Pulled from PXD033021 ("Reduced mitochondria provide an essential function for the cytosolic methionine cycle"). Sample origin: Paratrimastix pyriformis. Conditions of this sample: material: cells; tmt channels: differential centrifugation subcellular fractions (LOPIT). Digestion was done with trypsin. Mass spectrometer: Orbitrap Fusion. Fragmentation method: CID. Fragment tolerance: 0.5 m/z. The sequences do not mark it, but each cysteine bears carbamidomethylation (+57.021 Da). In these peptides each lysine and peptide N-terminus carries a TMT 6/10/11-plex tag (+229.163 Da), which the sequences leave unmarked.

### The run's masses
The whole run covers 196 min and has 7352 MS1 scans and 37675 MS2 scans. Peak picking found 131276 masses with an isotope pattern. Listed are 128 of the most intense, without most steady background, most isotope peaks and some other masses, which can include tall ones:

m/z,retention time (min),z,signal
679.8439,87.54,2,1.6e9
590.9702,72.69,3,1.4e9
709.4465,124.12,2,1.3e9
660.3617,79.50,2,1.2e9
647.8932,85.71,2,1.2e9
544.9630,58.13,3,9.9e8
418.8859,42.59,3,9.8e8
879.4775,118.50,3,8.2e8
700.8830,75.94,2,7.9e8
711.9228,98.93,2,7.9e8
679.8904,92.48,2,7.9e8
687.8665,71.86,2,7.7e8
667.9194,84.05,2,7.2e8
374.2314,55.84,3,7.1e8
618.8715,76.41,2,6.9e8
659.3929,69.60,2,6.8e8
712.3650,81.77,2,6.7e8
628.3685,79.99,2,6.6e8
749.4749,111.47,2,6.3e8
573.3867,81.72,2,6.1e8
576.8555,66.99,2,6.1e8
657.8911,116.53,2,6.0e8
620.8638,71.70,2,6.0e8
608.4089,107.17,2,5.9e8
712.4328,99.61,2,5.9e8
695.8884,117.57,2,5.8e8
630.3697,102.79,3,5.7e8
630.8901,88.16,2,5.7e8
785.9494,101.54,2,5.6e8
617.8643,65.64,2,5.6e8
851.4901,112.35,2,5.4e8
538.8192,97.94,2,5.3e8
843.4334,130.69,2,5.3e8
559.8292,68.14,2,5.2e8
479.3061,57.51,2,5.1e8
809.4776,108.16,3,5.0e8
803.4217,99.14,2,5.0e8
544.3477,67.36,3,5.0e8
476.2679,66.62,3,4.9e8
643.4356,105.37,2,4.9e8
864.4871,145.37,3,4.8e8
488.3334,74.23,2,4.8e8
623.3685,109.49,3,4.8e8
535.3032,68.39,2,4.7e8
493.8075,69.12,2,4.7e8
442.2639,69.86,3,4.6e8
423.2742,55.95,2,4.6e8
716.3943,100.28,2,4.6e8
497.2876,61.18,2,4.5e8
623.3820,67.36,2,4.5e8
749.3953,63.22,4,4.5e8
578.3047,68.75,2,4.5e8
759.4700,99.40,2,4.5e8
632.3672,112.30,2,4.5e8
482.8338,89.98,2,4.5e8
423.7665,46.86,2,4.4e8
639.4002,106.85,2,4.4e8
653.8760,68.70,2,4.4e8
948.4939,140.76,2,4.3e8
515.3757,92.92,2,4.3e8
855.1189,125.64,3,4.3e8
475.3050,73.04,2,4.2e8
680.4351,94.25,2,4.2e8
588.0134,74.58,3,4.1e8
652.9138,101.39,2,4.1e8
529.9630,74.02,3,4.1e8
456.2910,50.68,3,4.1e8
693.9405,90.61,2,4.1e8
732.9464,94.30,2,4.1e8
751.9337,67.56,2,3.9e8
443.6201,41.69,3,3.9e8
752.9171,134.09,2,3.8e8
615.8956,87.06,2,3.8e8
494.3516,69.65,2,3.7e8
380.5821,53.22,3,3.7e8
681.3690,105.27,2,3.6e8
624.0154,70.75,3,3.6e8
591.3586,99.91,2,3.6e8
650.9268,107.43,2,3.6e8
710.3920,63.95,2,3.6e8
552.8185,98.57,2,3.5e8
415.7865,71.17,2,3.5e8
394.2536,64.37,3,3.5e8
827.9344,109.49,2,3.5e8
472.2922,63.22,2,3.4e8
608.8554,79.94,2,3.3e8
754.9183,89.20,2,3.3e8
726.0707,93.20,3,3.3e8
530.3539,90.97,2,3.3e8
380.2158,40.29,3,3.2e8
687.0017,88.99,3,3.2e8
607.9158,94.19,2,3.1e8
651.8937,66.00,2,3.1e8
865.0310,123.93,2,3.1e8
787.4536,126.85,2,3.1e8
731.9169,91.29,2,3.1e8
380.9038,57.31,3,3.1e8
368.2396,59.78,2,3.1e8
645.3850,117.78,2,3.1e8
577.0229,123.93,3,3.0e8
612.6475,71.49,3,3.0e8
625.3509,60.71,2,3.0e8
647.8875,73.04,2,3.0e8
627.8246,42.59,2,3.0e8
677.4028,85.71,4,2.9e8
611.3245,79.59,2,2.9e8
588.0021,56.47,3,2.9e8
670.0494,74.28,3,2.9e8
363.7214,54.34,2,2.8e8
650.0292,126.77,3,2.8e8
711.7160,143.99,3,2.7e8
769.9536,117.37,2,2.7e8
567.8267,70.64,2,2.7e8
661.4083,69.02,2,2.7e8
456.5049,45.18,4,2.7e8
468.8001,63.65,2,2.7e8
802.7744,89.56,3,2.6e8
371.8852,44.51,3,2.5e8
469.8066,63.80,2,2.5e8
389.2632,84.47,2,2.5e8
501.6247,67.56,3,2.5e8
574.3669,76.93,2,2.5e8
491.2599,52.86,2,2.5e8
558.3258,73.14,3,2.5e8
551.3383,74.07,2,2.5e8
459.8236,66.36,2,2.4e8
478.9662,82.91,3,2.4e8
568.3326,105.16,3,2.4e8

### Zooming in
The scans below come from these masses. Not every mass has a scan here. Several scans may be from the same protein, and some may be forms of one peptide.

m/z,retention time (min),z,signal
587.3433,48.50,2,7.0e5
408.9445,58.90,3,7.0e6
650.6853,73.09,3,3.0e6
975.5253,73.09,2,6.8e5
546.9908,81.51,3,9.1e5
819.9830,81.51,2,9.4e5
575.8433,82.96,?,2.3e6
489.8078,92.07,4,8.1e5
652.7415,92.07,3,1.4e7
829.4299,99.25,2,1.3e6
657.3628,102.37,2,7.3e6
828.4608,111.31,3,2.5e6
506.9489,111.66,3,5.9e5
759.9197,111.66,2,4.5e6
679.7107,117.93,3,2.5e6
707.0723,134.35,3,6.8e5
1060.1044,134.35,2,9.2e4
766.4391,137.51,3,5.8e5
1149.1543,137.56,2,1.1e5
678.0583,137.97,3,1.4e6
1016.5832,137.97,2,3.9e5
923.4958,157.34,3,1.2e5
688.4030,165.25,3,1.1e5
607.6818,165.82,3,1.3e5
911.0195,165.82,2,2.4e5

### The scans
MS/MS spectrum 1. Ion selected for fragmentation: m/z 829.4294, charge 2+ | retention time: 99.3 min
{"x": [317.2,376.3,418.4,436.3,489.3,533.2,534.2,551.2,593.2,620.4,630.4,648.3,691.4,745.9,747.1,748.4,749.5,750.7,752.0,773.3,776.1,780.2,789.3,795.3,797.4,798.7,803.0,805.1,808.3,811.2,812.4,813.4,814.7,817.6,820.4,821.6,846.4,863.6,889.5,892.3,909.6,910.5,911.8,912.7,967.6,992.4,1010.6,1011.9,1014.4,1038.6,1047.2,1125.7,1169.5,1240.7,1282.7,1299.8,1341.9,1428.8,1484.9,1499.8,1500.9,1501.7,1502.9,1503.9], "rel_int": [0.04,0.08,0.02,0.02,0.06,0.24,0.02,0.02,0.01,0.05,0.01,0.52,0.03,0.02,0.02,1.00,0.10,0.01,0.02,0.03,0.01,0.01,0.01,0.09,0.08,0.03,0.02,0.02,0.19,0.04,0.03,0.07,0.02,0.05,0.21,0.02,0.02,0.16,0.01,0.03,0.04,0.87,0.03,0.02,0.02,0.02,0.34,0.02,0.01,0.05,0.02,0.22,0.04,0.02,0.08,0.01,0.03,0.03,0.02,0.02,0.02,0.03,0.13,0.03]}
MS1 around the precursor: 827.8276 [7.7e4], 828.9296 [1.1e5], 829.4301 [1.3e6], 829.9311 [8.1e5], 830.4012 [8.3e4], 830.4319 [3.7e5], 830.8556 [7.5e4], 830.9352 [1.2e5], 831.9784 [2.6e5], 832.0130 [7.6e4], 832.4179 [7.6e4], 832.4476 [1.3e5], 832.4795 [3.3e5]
Ranking:
* STDDFN[Deamidated]GAMLK (confident)
Source protein: 26S proteasome regulatory subunit 6A (PAPYR_2839, A0ABQ8USB8)
Marked peaks: [(317.2, "b1"), (376.3, "y1"), (489.3, "y2"), (533.2, "b3"), (534.2, "b3 13C"), (648.3, "b4"), (691.4, "y4"), (748.4, "y5"), (749.5, "y5 13C"), (795.3, "b5"), (820.4, "prec-H2O(2+)"), (846.4, "y6-NH3"), (863.6, "y6"), (892.3, "b6-H2O"), (910.5, "b6"), (967.6, "b7"), (1010.6, "y7"), (1038.6, "b8"), (1125.7, "y8"), (1169.5, "b9"), (1240.7, "y9"), (1282.7, "b10")]

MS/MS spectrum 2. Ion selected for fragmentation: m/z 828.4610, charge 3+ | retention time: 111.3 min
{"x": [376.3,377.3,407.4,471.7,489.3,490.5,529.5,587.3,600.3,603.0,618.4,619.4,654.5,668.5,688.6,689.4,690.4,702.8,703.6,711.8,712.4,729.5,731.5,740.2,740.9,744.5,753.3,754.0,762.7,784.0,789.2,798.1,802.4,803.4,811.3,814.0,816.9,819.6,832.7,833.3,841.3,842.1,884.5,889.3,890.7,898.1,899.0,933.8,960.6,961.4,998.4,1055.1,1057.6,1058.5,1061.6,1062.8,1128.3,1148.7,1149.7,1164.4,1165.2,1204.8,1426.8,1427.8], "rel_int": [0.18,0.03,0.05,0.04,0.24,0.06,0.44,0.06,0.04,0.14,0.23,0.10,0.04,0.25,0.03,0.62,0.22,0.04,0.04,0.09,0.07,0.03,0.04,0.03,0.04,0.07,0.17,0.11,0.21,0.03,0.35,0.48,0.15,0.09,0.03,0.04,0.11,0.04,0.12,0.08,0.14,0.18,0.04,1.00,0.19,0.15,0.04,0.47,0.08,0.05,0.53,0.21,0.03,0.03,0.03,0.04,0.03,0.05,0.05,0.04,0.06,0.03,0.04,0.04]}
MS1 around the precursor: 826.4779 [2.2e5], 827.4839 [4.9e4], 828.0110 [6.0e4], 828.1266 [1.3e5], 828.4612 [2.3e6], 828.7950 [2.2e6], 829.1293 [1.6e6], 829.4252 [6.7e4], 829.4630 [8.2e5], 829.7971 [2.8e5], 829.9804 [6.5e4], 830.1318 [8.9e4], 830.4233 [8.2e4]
Ranking:
* KPEEDFMSTASIAEIK (confident)
Source protein: 26S proteasome regulatory subunit 6A (PAPYR_2839, A0ABQ8USB8)
Marked peaks: [(376.3, "y1"), (377.3, "y1 13C"), (489.3, "y2"), (490.5, "y2 13C"), (529.5, "b5(2+)"), (587.3, "b1"), (600.3, "y3-H2O"), (603.0, "b6(2+)"), (618.4, "y3"), (619.4, "y3 13C"), (668.5, "b7(2+)"), (689.4, "y4"), (690.4, "y4 13C"), (711.8, "b8(2+)"), (753.3, "b9-H2O(2+)"), (762.7, "b9(2+) or y12-H2O(2+)"), (789.2, "b10-H2O(2+) or b10-NH3(2+)"), (798.1, "b10(2+)"), (802.4, "y5"), (803.4, "y5 13C"), (832.7, "b11-H2O(2+)"), (841.3, "b11(2+)"), (898.1, "b12(2+)"), (933.8, "b13(2+)"), (960.6, "y7"), (961.4, "y7 13C"), (998.4, "b14(2+)"), (1057.6, "b5"), (1061.6, "y8"), (1148.7, "y9"), (1204.8, "b6"), (1426.8, "y11")]

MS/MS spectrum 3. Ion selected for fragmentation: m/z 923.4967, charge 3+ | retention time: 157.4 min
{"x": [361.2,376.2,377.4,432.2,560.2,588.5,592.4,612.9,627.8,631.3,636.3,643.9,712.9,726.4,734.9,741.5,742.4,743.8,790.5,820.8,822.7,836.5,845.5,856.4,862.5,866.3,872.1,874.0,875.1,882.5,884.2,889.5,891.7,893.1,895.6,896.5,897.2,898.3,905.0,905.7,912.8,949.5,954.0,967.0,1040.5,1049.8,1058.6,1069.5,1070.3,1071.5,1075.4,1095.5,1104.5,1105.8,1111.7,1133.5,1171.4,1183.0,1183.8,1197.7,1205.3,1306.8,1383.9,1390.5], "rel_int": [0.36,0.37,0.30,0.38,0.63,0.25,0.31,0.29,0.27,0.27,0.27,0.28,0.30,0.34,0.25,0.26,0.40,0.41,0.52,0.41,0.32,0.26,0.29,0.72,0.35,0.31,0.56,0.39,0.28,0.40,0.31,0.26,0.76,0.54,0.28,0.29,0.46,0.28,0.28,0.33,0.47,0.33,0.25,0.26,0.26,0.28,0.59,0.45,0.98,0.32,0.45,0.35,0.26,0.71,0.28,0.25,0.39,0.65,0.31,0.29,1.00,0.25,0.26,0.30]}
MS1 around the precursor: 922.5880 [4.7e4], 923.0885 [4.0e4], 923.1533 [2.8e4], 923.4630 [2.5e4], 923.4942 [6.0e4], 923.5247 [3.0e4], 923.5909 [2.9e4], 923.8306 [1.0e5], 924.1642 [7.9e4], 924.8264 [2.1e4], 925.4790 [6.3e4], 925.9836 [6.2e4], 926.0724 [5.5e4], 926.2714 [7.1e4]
Ranking:
* VQALTGQLAAAQSELADQLAQAEGR (probable)
Source protein: Uncharacterized protein (PAPYR_4483, A0ABQ8UNZ7)
Marked peaks: [(361.2, "y3"), (432.2, "y4"), (560.2, "y5"), (631.3, "y6"), (734.9, "b13(2+)"), (742.4, "b5"), (790.5, "b14-H2O(2+)"), (891.7, "b16(2+)"), (1040.5, "b8 or y10-H2O"), (1058.6, "y10"), (1069.5, "b19(2+)"), (1111.7, "b9"), (1171.4, "y11")]

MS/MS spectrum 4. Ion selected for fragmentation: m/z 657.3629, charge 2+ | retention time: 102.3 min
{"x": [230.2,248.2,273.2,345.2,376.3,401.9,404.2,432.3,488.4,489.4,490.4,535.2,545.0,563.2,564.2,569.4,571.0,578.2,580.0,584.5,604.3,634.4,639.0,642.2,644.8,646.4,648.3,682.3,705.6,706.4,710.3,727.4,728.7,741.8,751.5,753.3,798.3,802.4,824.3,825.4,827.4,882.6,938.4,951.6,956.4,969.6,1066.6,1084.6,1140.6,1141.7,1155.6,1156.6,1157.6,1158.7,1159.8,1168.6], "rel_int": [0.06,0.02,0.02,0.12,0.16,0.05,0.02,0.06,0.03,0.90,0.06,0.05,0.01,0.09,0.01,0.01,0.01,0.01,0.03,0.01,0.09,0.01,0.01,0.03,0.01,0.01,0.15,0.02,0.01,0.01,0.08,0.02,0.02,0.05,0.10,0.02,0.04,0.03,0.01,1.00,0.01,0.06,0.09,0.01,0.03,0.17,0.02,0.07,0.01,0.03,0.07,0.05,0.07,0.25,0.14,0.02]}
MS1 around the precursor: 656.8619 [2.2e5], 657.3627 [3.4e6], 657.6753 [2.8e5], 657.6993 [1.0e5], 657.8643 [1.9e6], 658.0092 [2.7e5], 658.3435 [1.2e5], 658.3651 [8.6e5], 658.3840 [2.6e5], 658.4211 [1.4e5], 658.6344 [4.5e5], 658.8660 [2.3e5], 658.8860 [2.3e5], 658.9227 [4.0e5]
Ranking:
* DSMFDIK (confident)
Source protein: Coatomer subunit delta (PAPYR_2526, A0ABQ8UPJ9)
Marked peaks: [(345.2, "b1"), (376.3, "y1"), (432.3, "b2"), (489.4, "y2"), (490.4, "y2 13C"), (535.2, "a3"), (563.2, "b3"), (564.2, "b3 13C"), (604.3, "y3"), (648.3, "prec-H2O(2+)"), (682.3, "a4"), (710.3, "b4"), (751.5, "y4"), (825.4, "b5"), (882.6, "y5"), (938.4, "b6"), (969.6, "y6")]

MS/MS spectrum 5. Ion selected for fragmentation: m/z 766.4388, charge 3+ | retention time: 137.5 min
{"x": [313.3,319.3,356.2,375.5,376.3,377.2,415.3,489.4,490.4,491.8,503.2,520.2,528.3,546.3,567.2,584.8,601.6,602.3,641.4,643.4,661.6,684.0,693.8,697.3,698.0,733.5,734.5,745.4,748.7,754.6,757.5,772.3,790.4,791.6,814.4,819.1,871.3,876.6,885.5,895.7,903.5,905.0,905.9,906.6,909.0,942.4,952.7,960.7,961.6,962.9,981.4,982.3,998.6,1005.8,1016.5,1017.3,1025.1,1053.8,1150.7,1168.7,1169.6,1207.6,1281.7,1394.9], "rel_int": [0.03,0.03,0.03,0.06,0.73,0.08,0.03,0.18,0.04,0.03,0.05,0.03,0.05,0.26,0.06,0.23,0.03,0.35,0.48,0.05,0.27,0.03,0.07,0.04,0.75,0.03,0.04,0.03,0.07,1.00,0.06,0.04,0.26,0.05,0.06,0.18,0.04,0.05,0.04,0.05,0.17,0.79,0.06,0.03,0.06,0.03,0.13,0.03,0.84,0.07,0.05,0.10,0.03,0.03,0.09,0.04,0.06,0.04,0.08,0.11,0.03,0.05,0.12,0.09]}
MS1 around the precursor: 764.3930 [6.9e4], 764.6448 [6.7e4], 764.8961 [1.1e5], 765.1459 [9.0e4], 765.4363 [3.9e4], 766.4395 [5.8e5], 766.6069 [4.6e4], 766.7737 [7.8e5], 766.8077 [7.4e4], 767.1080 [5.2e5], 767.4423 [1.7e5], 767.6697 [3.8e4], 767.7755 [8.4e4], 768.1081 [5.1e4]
Ranking:
* GTTIPDPAGEIIIEDGLK (confident)
Source protein: Poly [ADP-ribose] polymerase (PAPYR_5894, A0ABQ8UHS5)
Marked peaks: [(376.3, "y1"), (377.2, "y1 13C"), (489.4, "y2 or b3"), (546.3, "y3"), (584.8, "b10(2+)"), (602.3, "b4"), (641.4, "b11(2+)"), (643.4, "y4-H2O"), (661.6, "y4"), (693.8, "y11(2+)"), (698.0, "b12(2+)"), (754.6, "b13(2+)"), (790.4, "y5"), (814.4, "b6"), (819.1, "b14(2+)"), (876.6, "b15(2+)"), (885.5, "y6-H2O"), (903.5, "y6"), (905.0, "y15(2+) or b16(2+)"), (952.7, "b17-H2O(2+)"), (961.6, "b17(2+)"), (982.3, "b8"), (998.6, "y7-H2O"), (1016.5, "y7"), (1150.7, "b10-H2O"), (1168.7, "b10"), (1169.6, "b10 13C"), (1281.7, "b11"), (1394.9, "b12")]

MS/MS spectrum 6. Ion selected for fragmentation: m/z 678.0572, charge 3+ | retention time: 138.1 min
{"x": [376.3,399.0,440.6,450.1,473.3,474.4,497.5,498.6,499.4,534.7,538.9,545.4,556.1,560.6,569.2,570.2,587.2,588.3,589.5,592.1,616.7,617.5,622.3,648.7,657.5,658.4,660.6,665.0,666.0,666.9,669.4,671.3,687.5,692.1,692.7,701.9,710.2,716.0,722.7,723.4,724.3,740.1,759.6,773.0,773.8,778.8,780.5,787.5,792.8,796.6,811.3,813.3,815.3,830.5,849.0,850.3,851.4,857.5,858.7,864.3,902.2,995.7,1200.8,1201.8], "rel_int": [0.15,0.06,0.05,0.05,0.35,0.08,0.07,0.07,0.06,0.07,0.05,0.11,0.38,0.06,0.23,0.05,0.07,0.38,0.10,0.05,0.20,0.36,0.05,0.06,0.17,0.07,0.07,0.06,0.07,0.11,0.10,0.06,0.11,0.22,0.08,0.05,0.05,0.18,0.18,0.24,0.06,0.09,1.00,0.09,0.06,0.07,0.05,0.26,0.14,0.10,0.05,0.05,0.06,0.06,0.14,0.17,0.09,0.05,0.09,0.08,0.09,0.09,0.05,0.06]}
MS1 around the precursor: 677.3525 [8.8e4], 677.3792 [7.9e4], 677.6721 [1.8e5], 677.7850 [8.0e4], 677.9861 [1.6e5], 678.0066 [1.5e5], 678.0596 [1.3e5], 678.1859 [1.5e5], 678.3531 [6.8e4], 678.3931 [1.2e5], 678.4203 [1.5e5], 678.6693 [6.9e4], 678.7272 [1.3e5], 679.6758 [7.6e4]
Ranking:
* QTMFLPEVGLVDPK (confident)
Source protein: 26S proteasome regulatory subunit 6A (PAPYR_2839, A0ABQ8USB8)
Marked peaks: [(376.3, "y1"), (473.3, "y2"), (474.4, "y2 13C"), (538.9, "b7(2+)"), (588.3, "y3"), (589.5, "y3 13C"), (616.7, "b9(2+)"), (669.4, "y4-H2O"), (687.5, "y4"), (723.4, "b11(2+)"), (780.5, "b12(2+)"), (787.5, "y12(2+)"), (850.3, "b5"), (851.4, "b5 13C"), (857.5, "y6")]

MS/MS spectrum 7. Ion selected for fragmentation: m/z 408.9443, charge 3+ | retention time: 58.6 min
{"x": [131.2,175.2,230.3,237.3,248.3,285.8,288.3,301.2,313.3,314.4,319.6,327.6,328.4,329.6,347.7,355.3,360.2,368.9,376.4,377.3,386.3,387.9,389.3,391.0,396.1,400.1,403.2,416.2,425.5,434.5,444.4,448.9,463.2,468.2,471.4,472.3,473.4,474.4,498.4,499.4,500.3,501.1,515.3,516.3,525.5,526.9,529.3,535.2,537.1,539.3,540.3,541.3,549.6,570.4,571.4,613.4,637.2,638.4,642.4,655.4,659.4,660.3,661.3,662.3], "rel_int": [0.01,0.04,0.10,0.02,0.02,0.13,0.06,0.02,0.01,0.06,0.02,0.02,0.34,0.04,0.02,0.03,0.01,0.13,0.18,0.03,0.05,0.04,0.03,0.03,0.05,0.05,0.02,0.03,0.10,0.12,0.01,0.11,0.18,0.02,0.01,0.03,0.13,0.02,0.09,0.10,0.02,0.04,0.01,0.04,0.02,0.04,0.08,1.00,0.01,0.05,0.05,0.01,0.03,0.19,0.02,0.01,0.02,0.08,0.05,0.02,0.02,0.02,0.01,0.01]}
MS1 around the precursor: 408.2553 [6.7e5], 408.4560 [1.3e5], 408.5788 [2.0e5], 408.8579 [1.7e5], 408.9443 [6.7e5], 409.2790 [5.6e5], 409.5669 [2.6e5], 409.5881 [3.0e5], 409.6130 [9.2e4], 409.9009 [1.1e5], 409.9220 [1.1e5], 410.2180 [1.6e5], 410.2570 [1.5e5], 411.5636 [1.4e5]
Ranking:
* VGIRPPK (probable)
* VGLRPPK (unlikely)
Mass alone cannot separate the I and L versions.
Source protein: 26S proteasome regulatory subunit 6A (PAPYR_2839, A0ABQ8USB8)
Marked peaks, taking the likeliest candidate: [(285.8, "y3(2+)"), (301.2, "a1"), (328.4, "b4(2+)"), (376.4, "y1"), (377.3, "y1 13C"), (386.3, "b2"), (425.5, "b6(2+)"), (448.9, "y6(2+)"), (473.4, "y2"), (474.4, "y2 13C"), (499.4, "b3"), (500.3, "b3 13C"), (570.4, "y3"), (571.4, "y3 13C")]

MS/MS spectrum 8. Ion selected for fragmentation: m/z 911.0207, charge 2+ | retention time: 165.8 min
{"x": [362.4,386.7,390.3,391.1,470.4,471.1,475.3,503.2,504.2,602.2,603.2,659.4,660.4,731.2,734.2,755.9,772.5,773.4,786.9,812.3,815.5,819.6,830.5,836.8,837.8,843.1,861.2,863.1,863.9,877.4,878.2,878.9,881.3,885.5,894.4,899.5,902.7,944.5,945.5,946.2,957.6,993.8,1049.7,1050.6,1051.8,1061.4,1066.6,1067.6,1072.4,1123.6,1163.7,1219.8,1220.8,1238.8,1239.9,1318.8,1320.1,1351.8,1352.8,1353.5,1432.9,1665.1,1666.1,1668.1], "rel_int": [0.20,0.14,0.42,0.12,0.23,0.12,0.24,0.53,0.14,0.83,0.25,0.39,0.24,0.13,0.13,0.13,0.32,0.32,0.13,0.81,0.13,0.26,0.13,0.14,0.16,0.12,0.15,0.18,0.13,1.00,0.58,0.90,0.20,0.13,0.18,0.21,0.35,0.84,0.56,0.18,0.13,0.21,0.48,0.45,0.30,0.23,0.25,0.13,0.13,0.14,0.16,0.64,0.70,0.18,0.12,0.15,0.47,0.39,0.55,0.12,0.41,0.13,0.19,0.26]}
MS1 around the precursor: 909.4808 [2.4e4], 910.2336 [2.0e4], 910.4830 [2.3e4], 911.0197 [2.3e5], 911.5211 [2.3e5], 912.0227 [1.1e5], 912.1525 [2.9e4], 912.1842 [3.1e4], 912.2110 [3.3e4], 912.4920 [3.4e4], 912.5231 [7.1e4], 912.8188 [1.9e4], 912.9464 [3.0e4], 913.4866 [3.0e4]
Ranking:
* CLVGLGDFFLPVVR (confident)
Source protein: UNC93-like protein MFSD11 (PAPYR_3791, A0ABQ8UR92)
Marked peaks: [(362.4, "a1"), (390.3, "b1"), (391.1, "b1 13C"), (470.4, "y4"), (475.3, "a2"), (503.2, "b2"), (504.2, "b2 13C"), (602.2, "b3"), (603.2, "b3 13C"), (659.4, "b4"), (772.5, "b5"), (877.4, "y7"), (944.5, "b7"), (945.5, "b7 13C"), (1049.7, "y9"), (1219.8, "y11"), (1238.8, "b9"), (1239.9, "b9 13C"), (1318.8, "y12"), (1351.8, "b10")]

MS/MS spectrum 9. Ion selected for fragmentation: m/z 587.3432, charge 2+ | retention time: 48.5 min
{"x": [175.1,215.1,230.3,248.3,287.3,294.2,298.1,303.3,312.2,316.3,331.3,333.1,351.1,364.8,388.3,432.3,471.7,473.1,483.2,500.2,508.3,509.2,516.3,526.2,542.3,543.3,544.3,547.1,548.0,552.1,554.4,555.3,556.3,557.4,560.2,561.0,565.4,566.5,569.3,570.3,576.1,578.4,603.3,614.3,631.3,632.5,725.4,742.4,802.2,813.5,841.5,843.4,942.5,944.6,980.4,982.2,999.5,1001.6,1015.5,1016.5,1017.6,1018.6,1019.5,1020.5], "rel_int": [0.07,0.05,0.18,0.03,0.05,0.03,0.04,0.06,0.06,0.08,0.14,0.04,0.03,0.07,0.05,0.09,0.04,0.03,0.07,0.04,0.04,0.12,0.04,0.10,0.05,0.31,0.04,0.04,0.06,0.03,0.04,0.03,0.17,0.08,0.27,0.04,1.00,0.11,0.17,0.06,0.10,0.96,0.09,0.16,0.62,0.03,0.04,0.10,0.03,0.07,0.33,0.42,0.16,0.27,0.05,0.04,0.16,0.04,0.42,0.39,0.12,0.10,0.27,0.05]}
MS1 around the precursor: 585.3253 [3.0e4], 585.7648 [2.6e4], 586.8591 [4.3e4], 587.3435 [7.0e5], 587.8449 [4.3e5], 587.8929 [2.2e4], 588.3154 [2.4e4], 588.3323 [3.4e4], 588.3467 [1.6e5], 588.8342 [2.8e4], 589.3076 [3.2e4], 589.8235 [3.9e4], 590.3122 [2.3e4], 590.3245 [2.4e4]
Ranking:
* TTQAPLTGR (confident)
Source protein: Uncharacterized protein (PAPYR_8277, A0ABQ8UDD6)
Marked peaks: [(175.1, "y1"), (215.1, "y2-NH3"), (303.3, "a1"), (331.3, "b1"), (333.1, "y3"), (432.3, "b2"), (526.2, "y5-NH3"), (542.3, "b3-H2O"), (543.3, "y5"), (544.3, "y5 13C"), (560.2, "b3"), (561.0, "b3 13C"), (578.4, "prec-H2O(2+)"), (603.3, "a4"), (614.3, "y6"), (631.3, "b4"), (632.5, "b4 13C"), (725.4, "y7-NH3"), (742.4, "y7"), (813.5, "a6"), (841.5, "b6"), (843.4, "y8"), (942.5, "b7"), (999.5, "b8")]

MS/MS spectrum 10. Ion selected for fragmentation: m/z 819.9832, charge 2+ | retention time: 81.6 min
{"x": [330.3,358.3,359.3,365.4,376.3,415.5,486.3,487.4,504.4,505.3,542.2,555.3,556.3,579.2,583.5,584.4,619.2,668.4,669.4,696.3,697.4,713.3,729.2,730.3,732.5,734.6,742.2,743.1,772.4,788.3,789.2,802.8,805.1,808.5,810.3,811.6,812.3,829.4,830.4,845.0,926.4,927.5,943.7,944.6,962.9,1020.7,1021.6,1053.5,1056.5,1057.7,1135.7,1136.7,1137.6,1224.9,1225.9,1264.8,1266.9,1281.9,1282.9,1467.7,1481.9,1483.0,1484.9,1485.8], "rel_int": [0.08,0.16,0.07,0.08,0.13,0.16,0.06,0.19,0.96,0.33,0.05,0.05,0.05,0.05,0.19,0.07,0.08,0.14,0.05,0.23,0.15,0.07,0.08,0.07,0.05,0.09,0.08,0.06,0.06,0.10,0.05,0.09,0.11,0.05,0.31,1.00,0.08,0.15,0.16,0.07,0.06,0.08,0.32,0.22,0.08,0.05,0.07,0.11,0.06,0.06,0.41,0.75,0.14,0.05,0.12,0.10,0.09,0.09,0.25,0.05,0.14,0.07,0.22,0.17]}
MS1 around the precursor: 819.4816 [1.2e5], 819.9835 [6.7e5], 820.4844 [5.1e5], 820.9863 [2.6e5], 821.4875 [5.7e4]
Ranking:
* QGPAINPIDQK (confident)
Source protein: Poly [ADP-ribose] polymerase (PAPYR_5894, A0ABQ8UHS5)
Marked peaks: [(330.3, "a1"), (358.3, "b1"), (376.3, "y1"), (415.5, "b2 or y5(2+)"), (486.3, "y2-H2O"), (487.4, "y2-NH3"), (504.4, "y2"), (505.3, "y2 13C"), (583.5, "b4"), (584.4, "b4 13C"), (619.2, "y3"), (668.4, "a5"), (696.3, "b5"), (732.5, "y4"), (829.4, "y5"), (926.4, "y6-NH3"), (943.7, "y6"), (944.6, "y6 13C"), (1020.7, "b8"), (1056.5, "y7"), (1135.7, "b9"), (1224.9, "y9"), (1264.8, "y10-NH3"), (1281.9, "y10")]

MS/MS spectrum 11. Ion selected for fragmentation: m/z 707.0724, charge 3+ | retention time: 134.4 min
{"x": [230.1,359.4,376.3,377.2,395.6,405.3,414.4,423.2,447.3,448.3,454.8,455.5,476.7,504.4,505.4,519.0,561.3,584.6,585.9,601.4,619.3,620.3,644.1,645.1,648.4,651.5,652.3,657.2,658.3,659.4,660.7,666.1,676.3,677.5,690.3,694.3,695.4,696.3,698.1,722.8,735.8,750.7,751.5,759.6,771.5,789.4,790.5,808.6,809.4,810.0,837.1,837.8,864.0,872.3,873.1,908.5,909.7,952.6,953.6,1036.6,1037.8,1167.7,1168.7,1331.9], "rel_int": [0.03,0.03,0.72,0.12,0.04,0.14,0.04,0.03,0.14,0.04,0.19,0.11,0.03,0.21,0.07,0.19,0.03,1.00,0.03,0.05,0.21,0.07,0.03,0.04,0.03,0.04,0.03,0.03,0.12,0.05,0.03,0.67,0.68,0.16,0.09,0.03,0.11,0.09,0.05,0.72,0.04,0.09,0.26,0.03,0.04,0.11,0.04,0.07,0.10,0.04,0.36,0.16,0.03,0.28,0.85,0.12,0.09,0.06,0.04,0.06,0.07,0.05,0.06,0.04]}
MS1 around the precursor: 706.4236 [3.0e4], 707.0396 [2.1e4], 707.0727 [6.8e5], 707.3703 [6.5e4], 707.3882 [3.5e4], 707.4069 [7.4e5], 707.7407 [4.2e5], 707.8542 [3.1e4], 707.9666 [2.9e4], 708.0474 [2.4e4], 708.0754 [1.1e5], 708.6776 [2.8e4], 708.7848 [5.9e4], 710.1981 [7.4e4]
Ranking:
* LAGPQLVQMYIGDGAK (confident)
Source protein: 26S proteasome regulatory subunit 6A (PAPYR_2839, A0ABQ8USB8)
Marked peaks: [(376.3, "y1"), (377.2, "y1 13C"), (405.3, "b6(2+)"), (414.4, "b2"), (447.3, "y2"), (448.3, "y2 13C"), (454.8, "b7(2+)"), (476.7, "y7(2+)"), (504.4, "y3"), (505.4, "y3 13C"), (519.0, "b8(2+)"), (584.6, "b9(2+)"), (601.4, "y4-H2O"), (619.3, "y4"), (620.3, "y4 13C"), (658.3, "y5-H2O"), (666.1, "b10(2+)"), (676.3, "y5"), (677.5, "y5 13C"), (722.8, "b11(2+)"), (750.7, "b12(2+)"), (771.5, "y6-H2O"), (789.4, "y6"), (790.5, "y6 13C"), (808.6, "b13(2+)"), (809.4, "b6"), (837.1, "b14(2+)"), (872.3, "b15(2+)"), (908.5, "b7"), (952.6, "y7"), (953.6, "y7 13C"), (1036.6, "b8"), (1167.7, "b9")]

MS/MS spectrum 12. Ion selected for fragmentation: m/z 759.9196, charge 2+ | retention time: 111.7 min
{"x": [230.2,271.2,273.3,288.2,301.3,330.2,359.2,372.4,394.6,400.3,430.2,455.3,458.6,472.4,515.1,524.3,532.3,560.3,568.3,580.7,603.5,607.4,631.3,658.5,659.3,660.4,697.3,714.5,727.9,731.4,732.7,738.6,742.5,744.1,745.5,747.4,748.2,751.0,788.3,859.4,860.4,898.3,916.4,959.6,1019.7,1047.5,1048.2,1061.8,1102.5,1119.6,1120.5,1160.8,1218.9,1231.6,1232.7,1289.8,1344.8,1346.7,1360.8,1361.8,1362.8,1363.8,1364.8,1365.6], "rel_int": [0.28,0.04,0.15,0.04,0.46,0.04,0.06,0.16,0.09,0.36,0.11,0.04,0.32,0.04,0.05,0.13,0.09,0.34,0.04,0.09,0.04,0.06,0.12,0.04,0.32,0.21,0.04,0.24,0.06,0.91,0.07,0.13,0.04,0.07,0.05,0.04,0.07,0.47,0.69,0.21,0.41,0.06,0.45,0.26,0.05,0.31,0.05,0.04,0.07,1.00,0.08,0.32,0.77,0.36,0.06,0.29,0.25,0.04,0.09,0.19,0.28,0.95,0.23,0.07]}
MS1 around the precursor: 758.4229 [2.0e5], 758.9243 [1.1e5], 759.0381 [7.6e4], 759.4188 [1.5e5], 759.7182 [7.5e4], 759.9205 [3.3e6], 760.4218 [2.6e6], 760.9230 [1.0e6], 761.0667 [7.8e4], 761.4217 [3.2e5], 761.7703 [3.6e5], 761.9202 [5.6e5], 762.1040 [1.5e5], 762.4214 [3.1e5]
Ranking:
* AVCVEAGMLALR (confident)
Source protein: 26S proteasome regulatory subunit 6A (PAPYR_2839, A0ABQ8USB8)
Marked peaks: [(271.2, "y2-NH3"), (273.3, "a1"), (288.2, "y2"), (301.3, "b1"), (359.2, "y3"), (372.4, "a2"), (400.3, "b2"), (455.3, "y4-NH3"), (472.4, "y4"), (532.3, "a3"), (560.3, "b3"), (603.5, "y5"), (631.3, "a4"), (659.3, "b4"), (714.5, "y7-NH3"), (731.4, "y7"), (751.0, "prec-H2O(2+)"), (788.3, "b5"), (859.4, "b6"), (860.4, "y8"), (898.3, "b7-H2O"), (916.4, "b7"), (959.6, "y9"), (1019.7, "a8"), (1047.5, "b8"), (1102.5, "y10-NH3"), (1119.6, "y10"), (1120.5, "y10 13C"), (1160.8, "b9"), (1218.9, "y11"), (1231.6, "b10"), (1232.7, "b10 13C"), (1344.8, "b11")]

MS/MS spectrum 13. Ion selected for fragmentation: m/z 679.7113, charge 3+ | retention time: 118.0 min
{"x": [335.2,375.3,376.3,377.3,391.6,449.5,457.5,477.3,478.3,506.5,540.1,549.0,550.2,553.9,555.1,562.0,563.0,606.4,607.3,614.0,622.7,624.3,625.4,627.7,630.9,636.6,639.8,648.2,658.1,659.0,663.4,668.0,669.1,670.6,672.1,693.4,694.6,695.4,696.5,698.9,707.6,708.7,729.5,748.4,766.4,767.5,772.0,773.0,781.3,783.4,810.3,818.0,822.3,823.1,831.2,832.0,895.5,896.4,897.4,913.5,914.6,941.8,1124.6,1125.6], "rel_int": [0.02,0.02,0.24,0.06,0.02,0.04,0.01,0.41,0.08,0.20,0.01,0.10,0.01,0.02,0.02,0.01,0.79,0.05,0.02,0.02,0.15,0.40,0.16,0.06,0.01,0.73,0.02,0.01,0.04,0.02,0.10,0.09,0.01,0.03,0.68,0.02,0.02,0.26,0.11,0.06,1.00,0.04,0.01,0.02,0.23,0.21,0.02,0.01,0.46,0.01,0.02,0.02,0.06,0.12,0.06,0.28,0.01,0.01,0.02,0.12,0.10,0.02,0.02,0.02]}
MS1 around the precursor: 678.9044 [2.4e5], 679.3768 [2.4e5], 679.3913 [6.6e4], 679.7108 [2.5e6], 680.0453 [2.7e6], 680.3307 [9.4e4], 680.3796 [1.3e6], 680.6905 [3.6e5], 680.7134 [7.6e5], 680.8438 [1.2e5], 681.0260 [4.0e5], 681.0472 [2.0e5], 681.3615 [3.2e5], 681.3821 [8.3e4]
Ranking:
* TSHNIDNLFAAFTK (confident)
Source protein: Coatomer subunit delta (PAPYR_2526, A0ABQ8UPJ9)
Marked peaks: [(335.2, "b4(2+)"), (376.3, "y1"), (377.3, "y1 13C"), (449.5, "b6(2+)"), (477.3, "y2"), (478.3, "y2 13C"), (506.5, "b7(2+)"), (553.9, "b8-H2O(2+)"), (563.0, "b8(2+)"), (606.4, "y3-H2O"), (624.3, "y3"), (625.4, "y3 13C"), (636.6, "b9(2+)"), (672.1, "b10(2+)"), (695.4, "y4"), (696.5, "y4 13C"), (707.6, "b11(2+)"), (748.4, "y5-H2O"), (766.4, "y5"), (772.0, "b12-H2O(2+)"), (781.3, "b12(2+)"), (913.5, "y6"), (1124.6, "b8"), (1125.6, "b8 13C")]

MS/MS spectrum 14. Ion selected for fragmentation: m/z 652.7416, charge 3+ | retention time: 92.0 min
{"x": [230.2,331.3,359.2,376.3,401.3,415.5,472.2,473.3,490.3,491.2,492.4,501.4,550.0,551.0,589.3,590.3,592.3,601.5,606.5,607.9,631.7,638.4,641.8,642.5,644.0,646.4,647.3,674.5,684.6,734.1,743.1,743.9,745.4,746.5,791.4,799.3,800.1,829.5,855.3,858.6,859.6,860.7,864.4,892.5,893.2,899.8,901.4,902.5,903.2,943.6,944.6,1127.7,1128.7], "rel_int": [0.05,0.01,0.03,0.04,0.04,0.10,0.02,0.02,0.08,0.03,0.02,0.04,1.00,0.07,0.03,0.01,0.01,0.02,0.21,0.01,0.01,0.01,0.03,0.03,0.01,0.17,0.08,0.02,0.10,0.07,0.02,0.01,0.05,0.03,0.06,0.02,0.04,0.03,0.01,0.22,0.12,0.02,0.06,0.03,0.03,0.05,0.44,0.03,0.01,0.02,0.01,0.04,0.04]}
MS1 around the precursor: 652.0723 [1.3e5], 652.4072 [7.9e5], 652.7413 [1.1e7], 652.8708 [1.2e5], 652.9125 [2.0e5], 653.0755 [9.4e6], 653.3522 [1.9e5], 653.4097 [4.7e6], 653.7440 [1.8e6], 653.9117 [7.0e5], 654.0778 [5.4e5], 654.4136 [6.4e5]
Ranking:
* ELKPGDLVGVNK (confident)
Source protein: 26S proteasome regulatory subunit 6A (PAPYR_2839, A0ABQ8USB8)
Marked peaks: [(376.3, "y1"), (415.5, "b3(2+)"), (490.3, "y2"), (491.2, "y2 13C"), (550.0, "b6(2+)"), (589.3, "y3"), (590.3, "y3 13C"), (606.5, "b7(2+)"), (646.4, "y4"), (647.3, "y4 13C"), (684.6, "b9(2+)"), (743.1, "y10(2+)"), (745.4, "y5"), (746.5, "y5 13C"), (829.5, "b3"), (858.6, "y6"), (859.6, "y6 13C"), (1127.7, "y9"), (1128.7, "y9 13C")]

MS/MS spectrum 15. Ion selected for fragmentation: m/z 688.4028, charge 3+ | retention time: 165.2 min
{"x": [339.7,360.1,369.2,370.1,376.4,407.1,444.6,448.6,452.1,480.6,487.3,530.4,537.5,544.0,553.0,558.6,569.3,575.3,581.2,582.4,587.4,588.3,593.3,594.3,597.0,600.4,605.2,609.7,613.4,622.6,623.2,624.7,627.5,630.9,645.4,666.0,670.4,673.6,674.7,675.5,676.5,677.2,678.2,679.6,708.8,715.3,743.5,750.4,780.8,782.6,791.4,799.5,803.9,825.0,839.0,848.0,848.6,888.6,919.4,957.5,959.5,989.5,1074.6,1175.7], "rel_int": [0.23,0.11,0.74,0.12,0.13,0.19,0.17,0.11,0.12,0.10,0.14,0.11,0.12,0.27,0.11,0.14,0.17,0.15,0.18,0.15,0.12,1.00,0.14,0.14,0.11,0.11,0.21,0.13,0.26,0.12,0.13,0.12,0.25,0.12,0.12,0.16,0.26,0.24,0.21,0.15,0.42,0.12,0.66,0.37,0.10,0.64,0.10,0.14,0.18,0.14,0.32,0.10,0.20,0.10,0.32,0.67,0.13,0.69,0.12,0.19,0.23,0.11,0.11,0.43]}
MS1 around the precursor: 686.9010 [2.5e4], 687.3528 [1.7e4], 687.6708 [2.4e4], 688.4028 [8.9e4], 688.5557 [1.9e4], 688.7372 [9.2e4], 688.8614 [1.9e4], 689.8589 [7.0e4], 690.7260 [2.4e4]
Ranking:
* LLGMAPFDTPLPVLPPR (confident)
Source protein: Uncharacterized protein (PAPYR_1918, A0ABQ8UVL1)
Marked peaks: [(369.2, "y3"), (370.1, "y3 13C"), (444.6, "y8(2+)"), (553.0, "y10(2+)"), (581.2, "y5"), (588.3, "b9(2+)"), (678.2, "y6"), (715.3, "b5"), (791.4, "y7 or b13(2+)"), (839.0, "b14-H2O(2+)"), (848.0, "b14(2+)"), (888.6, "y8"), (959.5, "b7"), (989.5, "y9"), (1074.6, "b8"), (1175.7, "b9")]

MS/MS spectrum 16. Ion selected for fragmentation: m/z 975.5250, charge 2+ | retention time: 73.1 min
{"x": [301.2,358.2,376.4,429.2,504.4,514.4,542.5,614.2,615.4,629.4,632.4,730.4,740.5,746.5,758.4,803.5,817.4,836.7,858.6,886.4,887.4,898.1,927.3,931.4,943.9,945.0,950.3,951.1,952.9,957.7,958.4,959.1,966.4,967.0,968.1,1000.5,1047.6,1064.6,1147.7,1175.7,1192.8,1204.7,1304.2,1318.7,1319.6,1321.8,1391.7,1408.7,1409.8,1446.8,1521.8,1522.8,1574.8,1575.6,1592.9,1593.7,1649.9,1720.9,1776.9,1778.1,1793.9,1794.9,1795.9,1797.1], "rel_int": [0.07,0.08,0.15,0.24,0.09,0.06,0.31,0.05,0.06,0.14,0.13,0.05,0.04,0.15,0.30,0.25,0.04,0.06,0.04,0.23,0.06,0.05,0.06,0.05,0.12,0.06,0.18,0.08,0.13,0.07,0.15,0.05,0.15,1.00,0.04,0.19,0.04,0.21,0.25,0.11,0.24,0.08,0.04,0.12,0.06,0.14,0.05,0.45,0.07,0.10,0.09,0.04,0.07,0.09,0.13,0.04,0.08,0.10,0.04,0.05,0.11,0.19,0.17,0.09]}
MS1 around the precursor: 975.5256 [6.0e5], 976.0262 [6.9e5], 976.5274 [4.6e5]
Ranking:
* AGAISEQNFGNQQK (confident)
Source protein: tRNA pseudouridine synthase A (PAPYR_9914, A0ABQ8U9Z4)
Marked peaks: [(301.2, "b1"), (376.4, "y1"), (429.2, "b3"), (504.4, "y2"), (514.4, "a4"), (542.5, "b4"), (615.4, "y3-NH3"), (629.4, "b5"), (632.4, "y3"), (730.4, "a6"), (740.5, "b6-H2O"), (746.5, "y4"), (758.4, "b6"), (803.5, "y5"), (858.6, "a7"), (886.4, "b7"), (887.4, "b7 13C"), (950.3, "y6"), (966.4, "prec-H2O(2+)"), (1000.5, "b8"), (1047.6, "y7-NH3"), (1064.6, "y7"), (1147.7, "b9"), (1175.7, "y8-NH3"), (1192.8, "y8"), (1204.7, "b10"), (1318.7, "b11"), (1319.6, "b11 13C"), (1321.8, "y9"), (1391.7, "y10-NH3"), (1408.7, "y10"), (1409.8, "y10 13C"), (1446.8, "b12"), (1521.8, "y11"), (1522.8, "y11 13C"), (1592.9, "y12"), (1593.7, "y12 13C"), (1649.9, "y13")]

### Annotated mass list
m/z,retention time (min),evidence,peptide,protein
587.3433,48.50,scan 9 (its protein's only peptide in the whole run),TTQAPLTGR,Uncharacterized protein (A0ABQ8UDD6) (rests on one peptide)
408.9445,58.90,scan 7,VGIRPPK,26S proteasome regulatory subunit 6A (A0ABQ8USB8)
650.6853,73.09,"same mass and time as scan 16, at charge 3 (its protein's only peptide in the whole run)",AGAISEQNFGNQQK,tRNA pseudouridine synthase A (A0ABQ8U9Z4) (rests on one peptide)
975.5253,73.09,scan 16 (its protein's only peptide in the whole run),AGAISEQNFGNQQK,tRNA pseudouridine synthase A (A0ABQ8U9Z4) (rests on one peptide)
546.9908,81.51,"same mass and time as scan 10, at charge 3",QGPAINPIDQK,Poly [ADP-ribose] polymerase (A0ABQ8UHS5)
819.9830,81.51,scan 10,QGPAINPIDQK,Poly [ADP-ribose] polymerase (A0ABQ8UHS5)
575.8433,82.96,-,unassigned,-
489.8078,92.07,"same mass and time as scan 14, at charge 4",ELKPGDLVGVNK,26S proteasome regulatory subunit 6A (A0ABQ8USB8)
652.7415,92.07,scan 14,ELKPGDLVGVNK,26S proteasome regulatory subunit 6A (A0ABQ8USB8)
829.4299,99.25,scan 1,STDDFN[Deamidated]GAMLK,26S proteasome regulatory subunit 6A (A0ABQ8USB8)
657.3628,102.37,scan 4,DSMFDIK,Coatomer subunit delta (A0ABQ8UPJ9)
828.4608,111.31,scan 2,KPEEDFMSTASIAEIK,26S proteasome regulatory subunit 6A (A0ABQ8USB8)
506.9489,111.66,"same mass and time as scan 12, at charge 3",AVCVEAGMLALR,26S proteasome regulatory subunit 6A (A0ABQ8USB8)
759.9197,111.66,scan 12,AVCVEAGMLALR,26S proteasome regulatory subunit 6A (A0ABQ8USB8)
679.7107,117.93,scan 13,TSHNIDNLFAAFTK,Coatomer subunit delta (A0ABQ8UPJ9)
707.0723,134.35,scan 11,LAGPQLVQMYIGDGAK,26S proteasome regulatory subunit 6A (A0ABQ8USB8)
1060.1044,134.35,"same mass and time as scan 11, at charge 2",LAGPQLVQMYIGDGAK,26S proteasome regulatory subunit 6A (A0ABQ8USB8)
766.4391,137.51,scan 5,GTTIPDPAGEIIIEDGLK,Poly [ADP-ribose] polymerase (A0ABQ8UHS5)
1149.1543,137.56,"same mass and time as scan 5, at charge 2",GTTIPDPAGEIIIEDGLK,Poly [ADP-ribose] polymerase (A0ABQ8UHS5)
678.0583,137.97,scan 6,QTMFLPEVGLVDPK,26S proteasome regulatory subunit 6A (A0ABQ8USB8)
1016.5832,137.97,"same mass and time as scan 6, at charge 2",QTMFLPEVGLVDPK,26S proteasome regulatory subunit 6A (A0ABQ8USB8)
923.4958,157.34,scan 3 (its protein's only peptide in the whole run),VQALTGQLAAAQSELADQLAQAEGR,Uncharacterized protein (A0ABQ8UNZ7) (rests on one peptide)
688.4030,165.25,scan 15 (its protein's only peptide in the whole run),LLGMAPFDTPLPVLPPR,Uncharacterized protein (A0ABQ8UVL1) (rests on one peptide)
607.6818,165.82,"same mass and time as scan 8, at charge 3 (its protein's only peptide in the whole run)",CLVGLGDFFLPVVR,UNC93-like protein MFSD11 (A0ABQ8UR92) (rests on one peptide)
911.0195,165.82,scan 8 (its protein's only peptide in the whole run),CLVGLGDFFLPVVR,UNC93-like protein MFSD11 (A0ABQ8UR92) (rests on one peptide)

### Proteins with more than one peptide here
- Scans 1, 2, 6, 7, 11, 12 and 14: 7 peptides of 26S proteasome regulatory subunit 6A (PAPYR_2839, A0ABQ8USB8). These scans cover residues 10-25, 112-137, 197-203, 233-248 and 358-380 of its 410 residues.
- Scans 4 and 13: 2 peptides of Coatomer subunit delta (PAPYR_2526, A0ABQ8UPJ9). These scans cover residues 24-37 and 104-110 of its 287 residues.
- Scans 5 and 10: 2 peptides of Poly [ADP-ribose] polymerase (PAPYR_5894, A0ABQ8UHS5). These scans cover residues 312-322 and 481-498 of its 546 residues.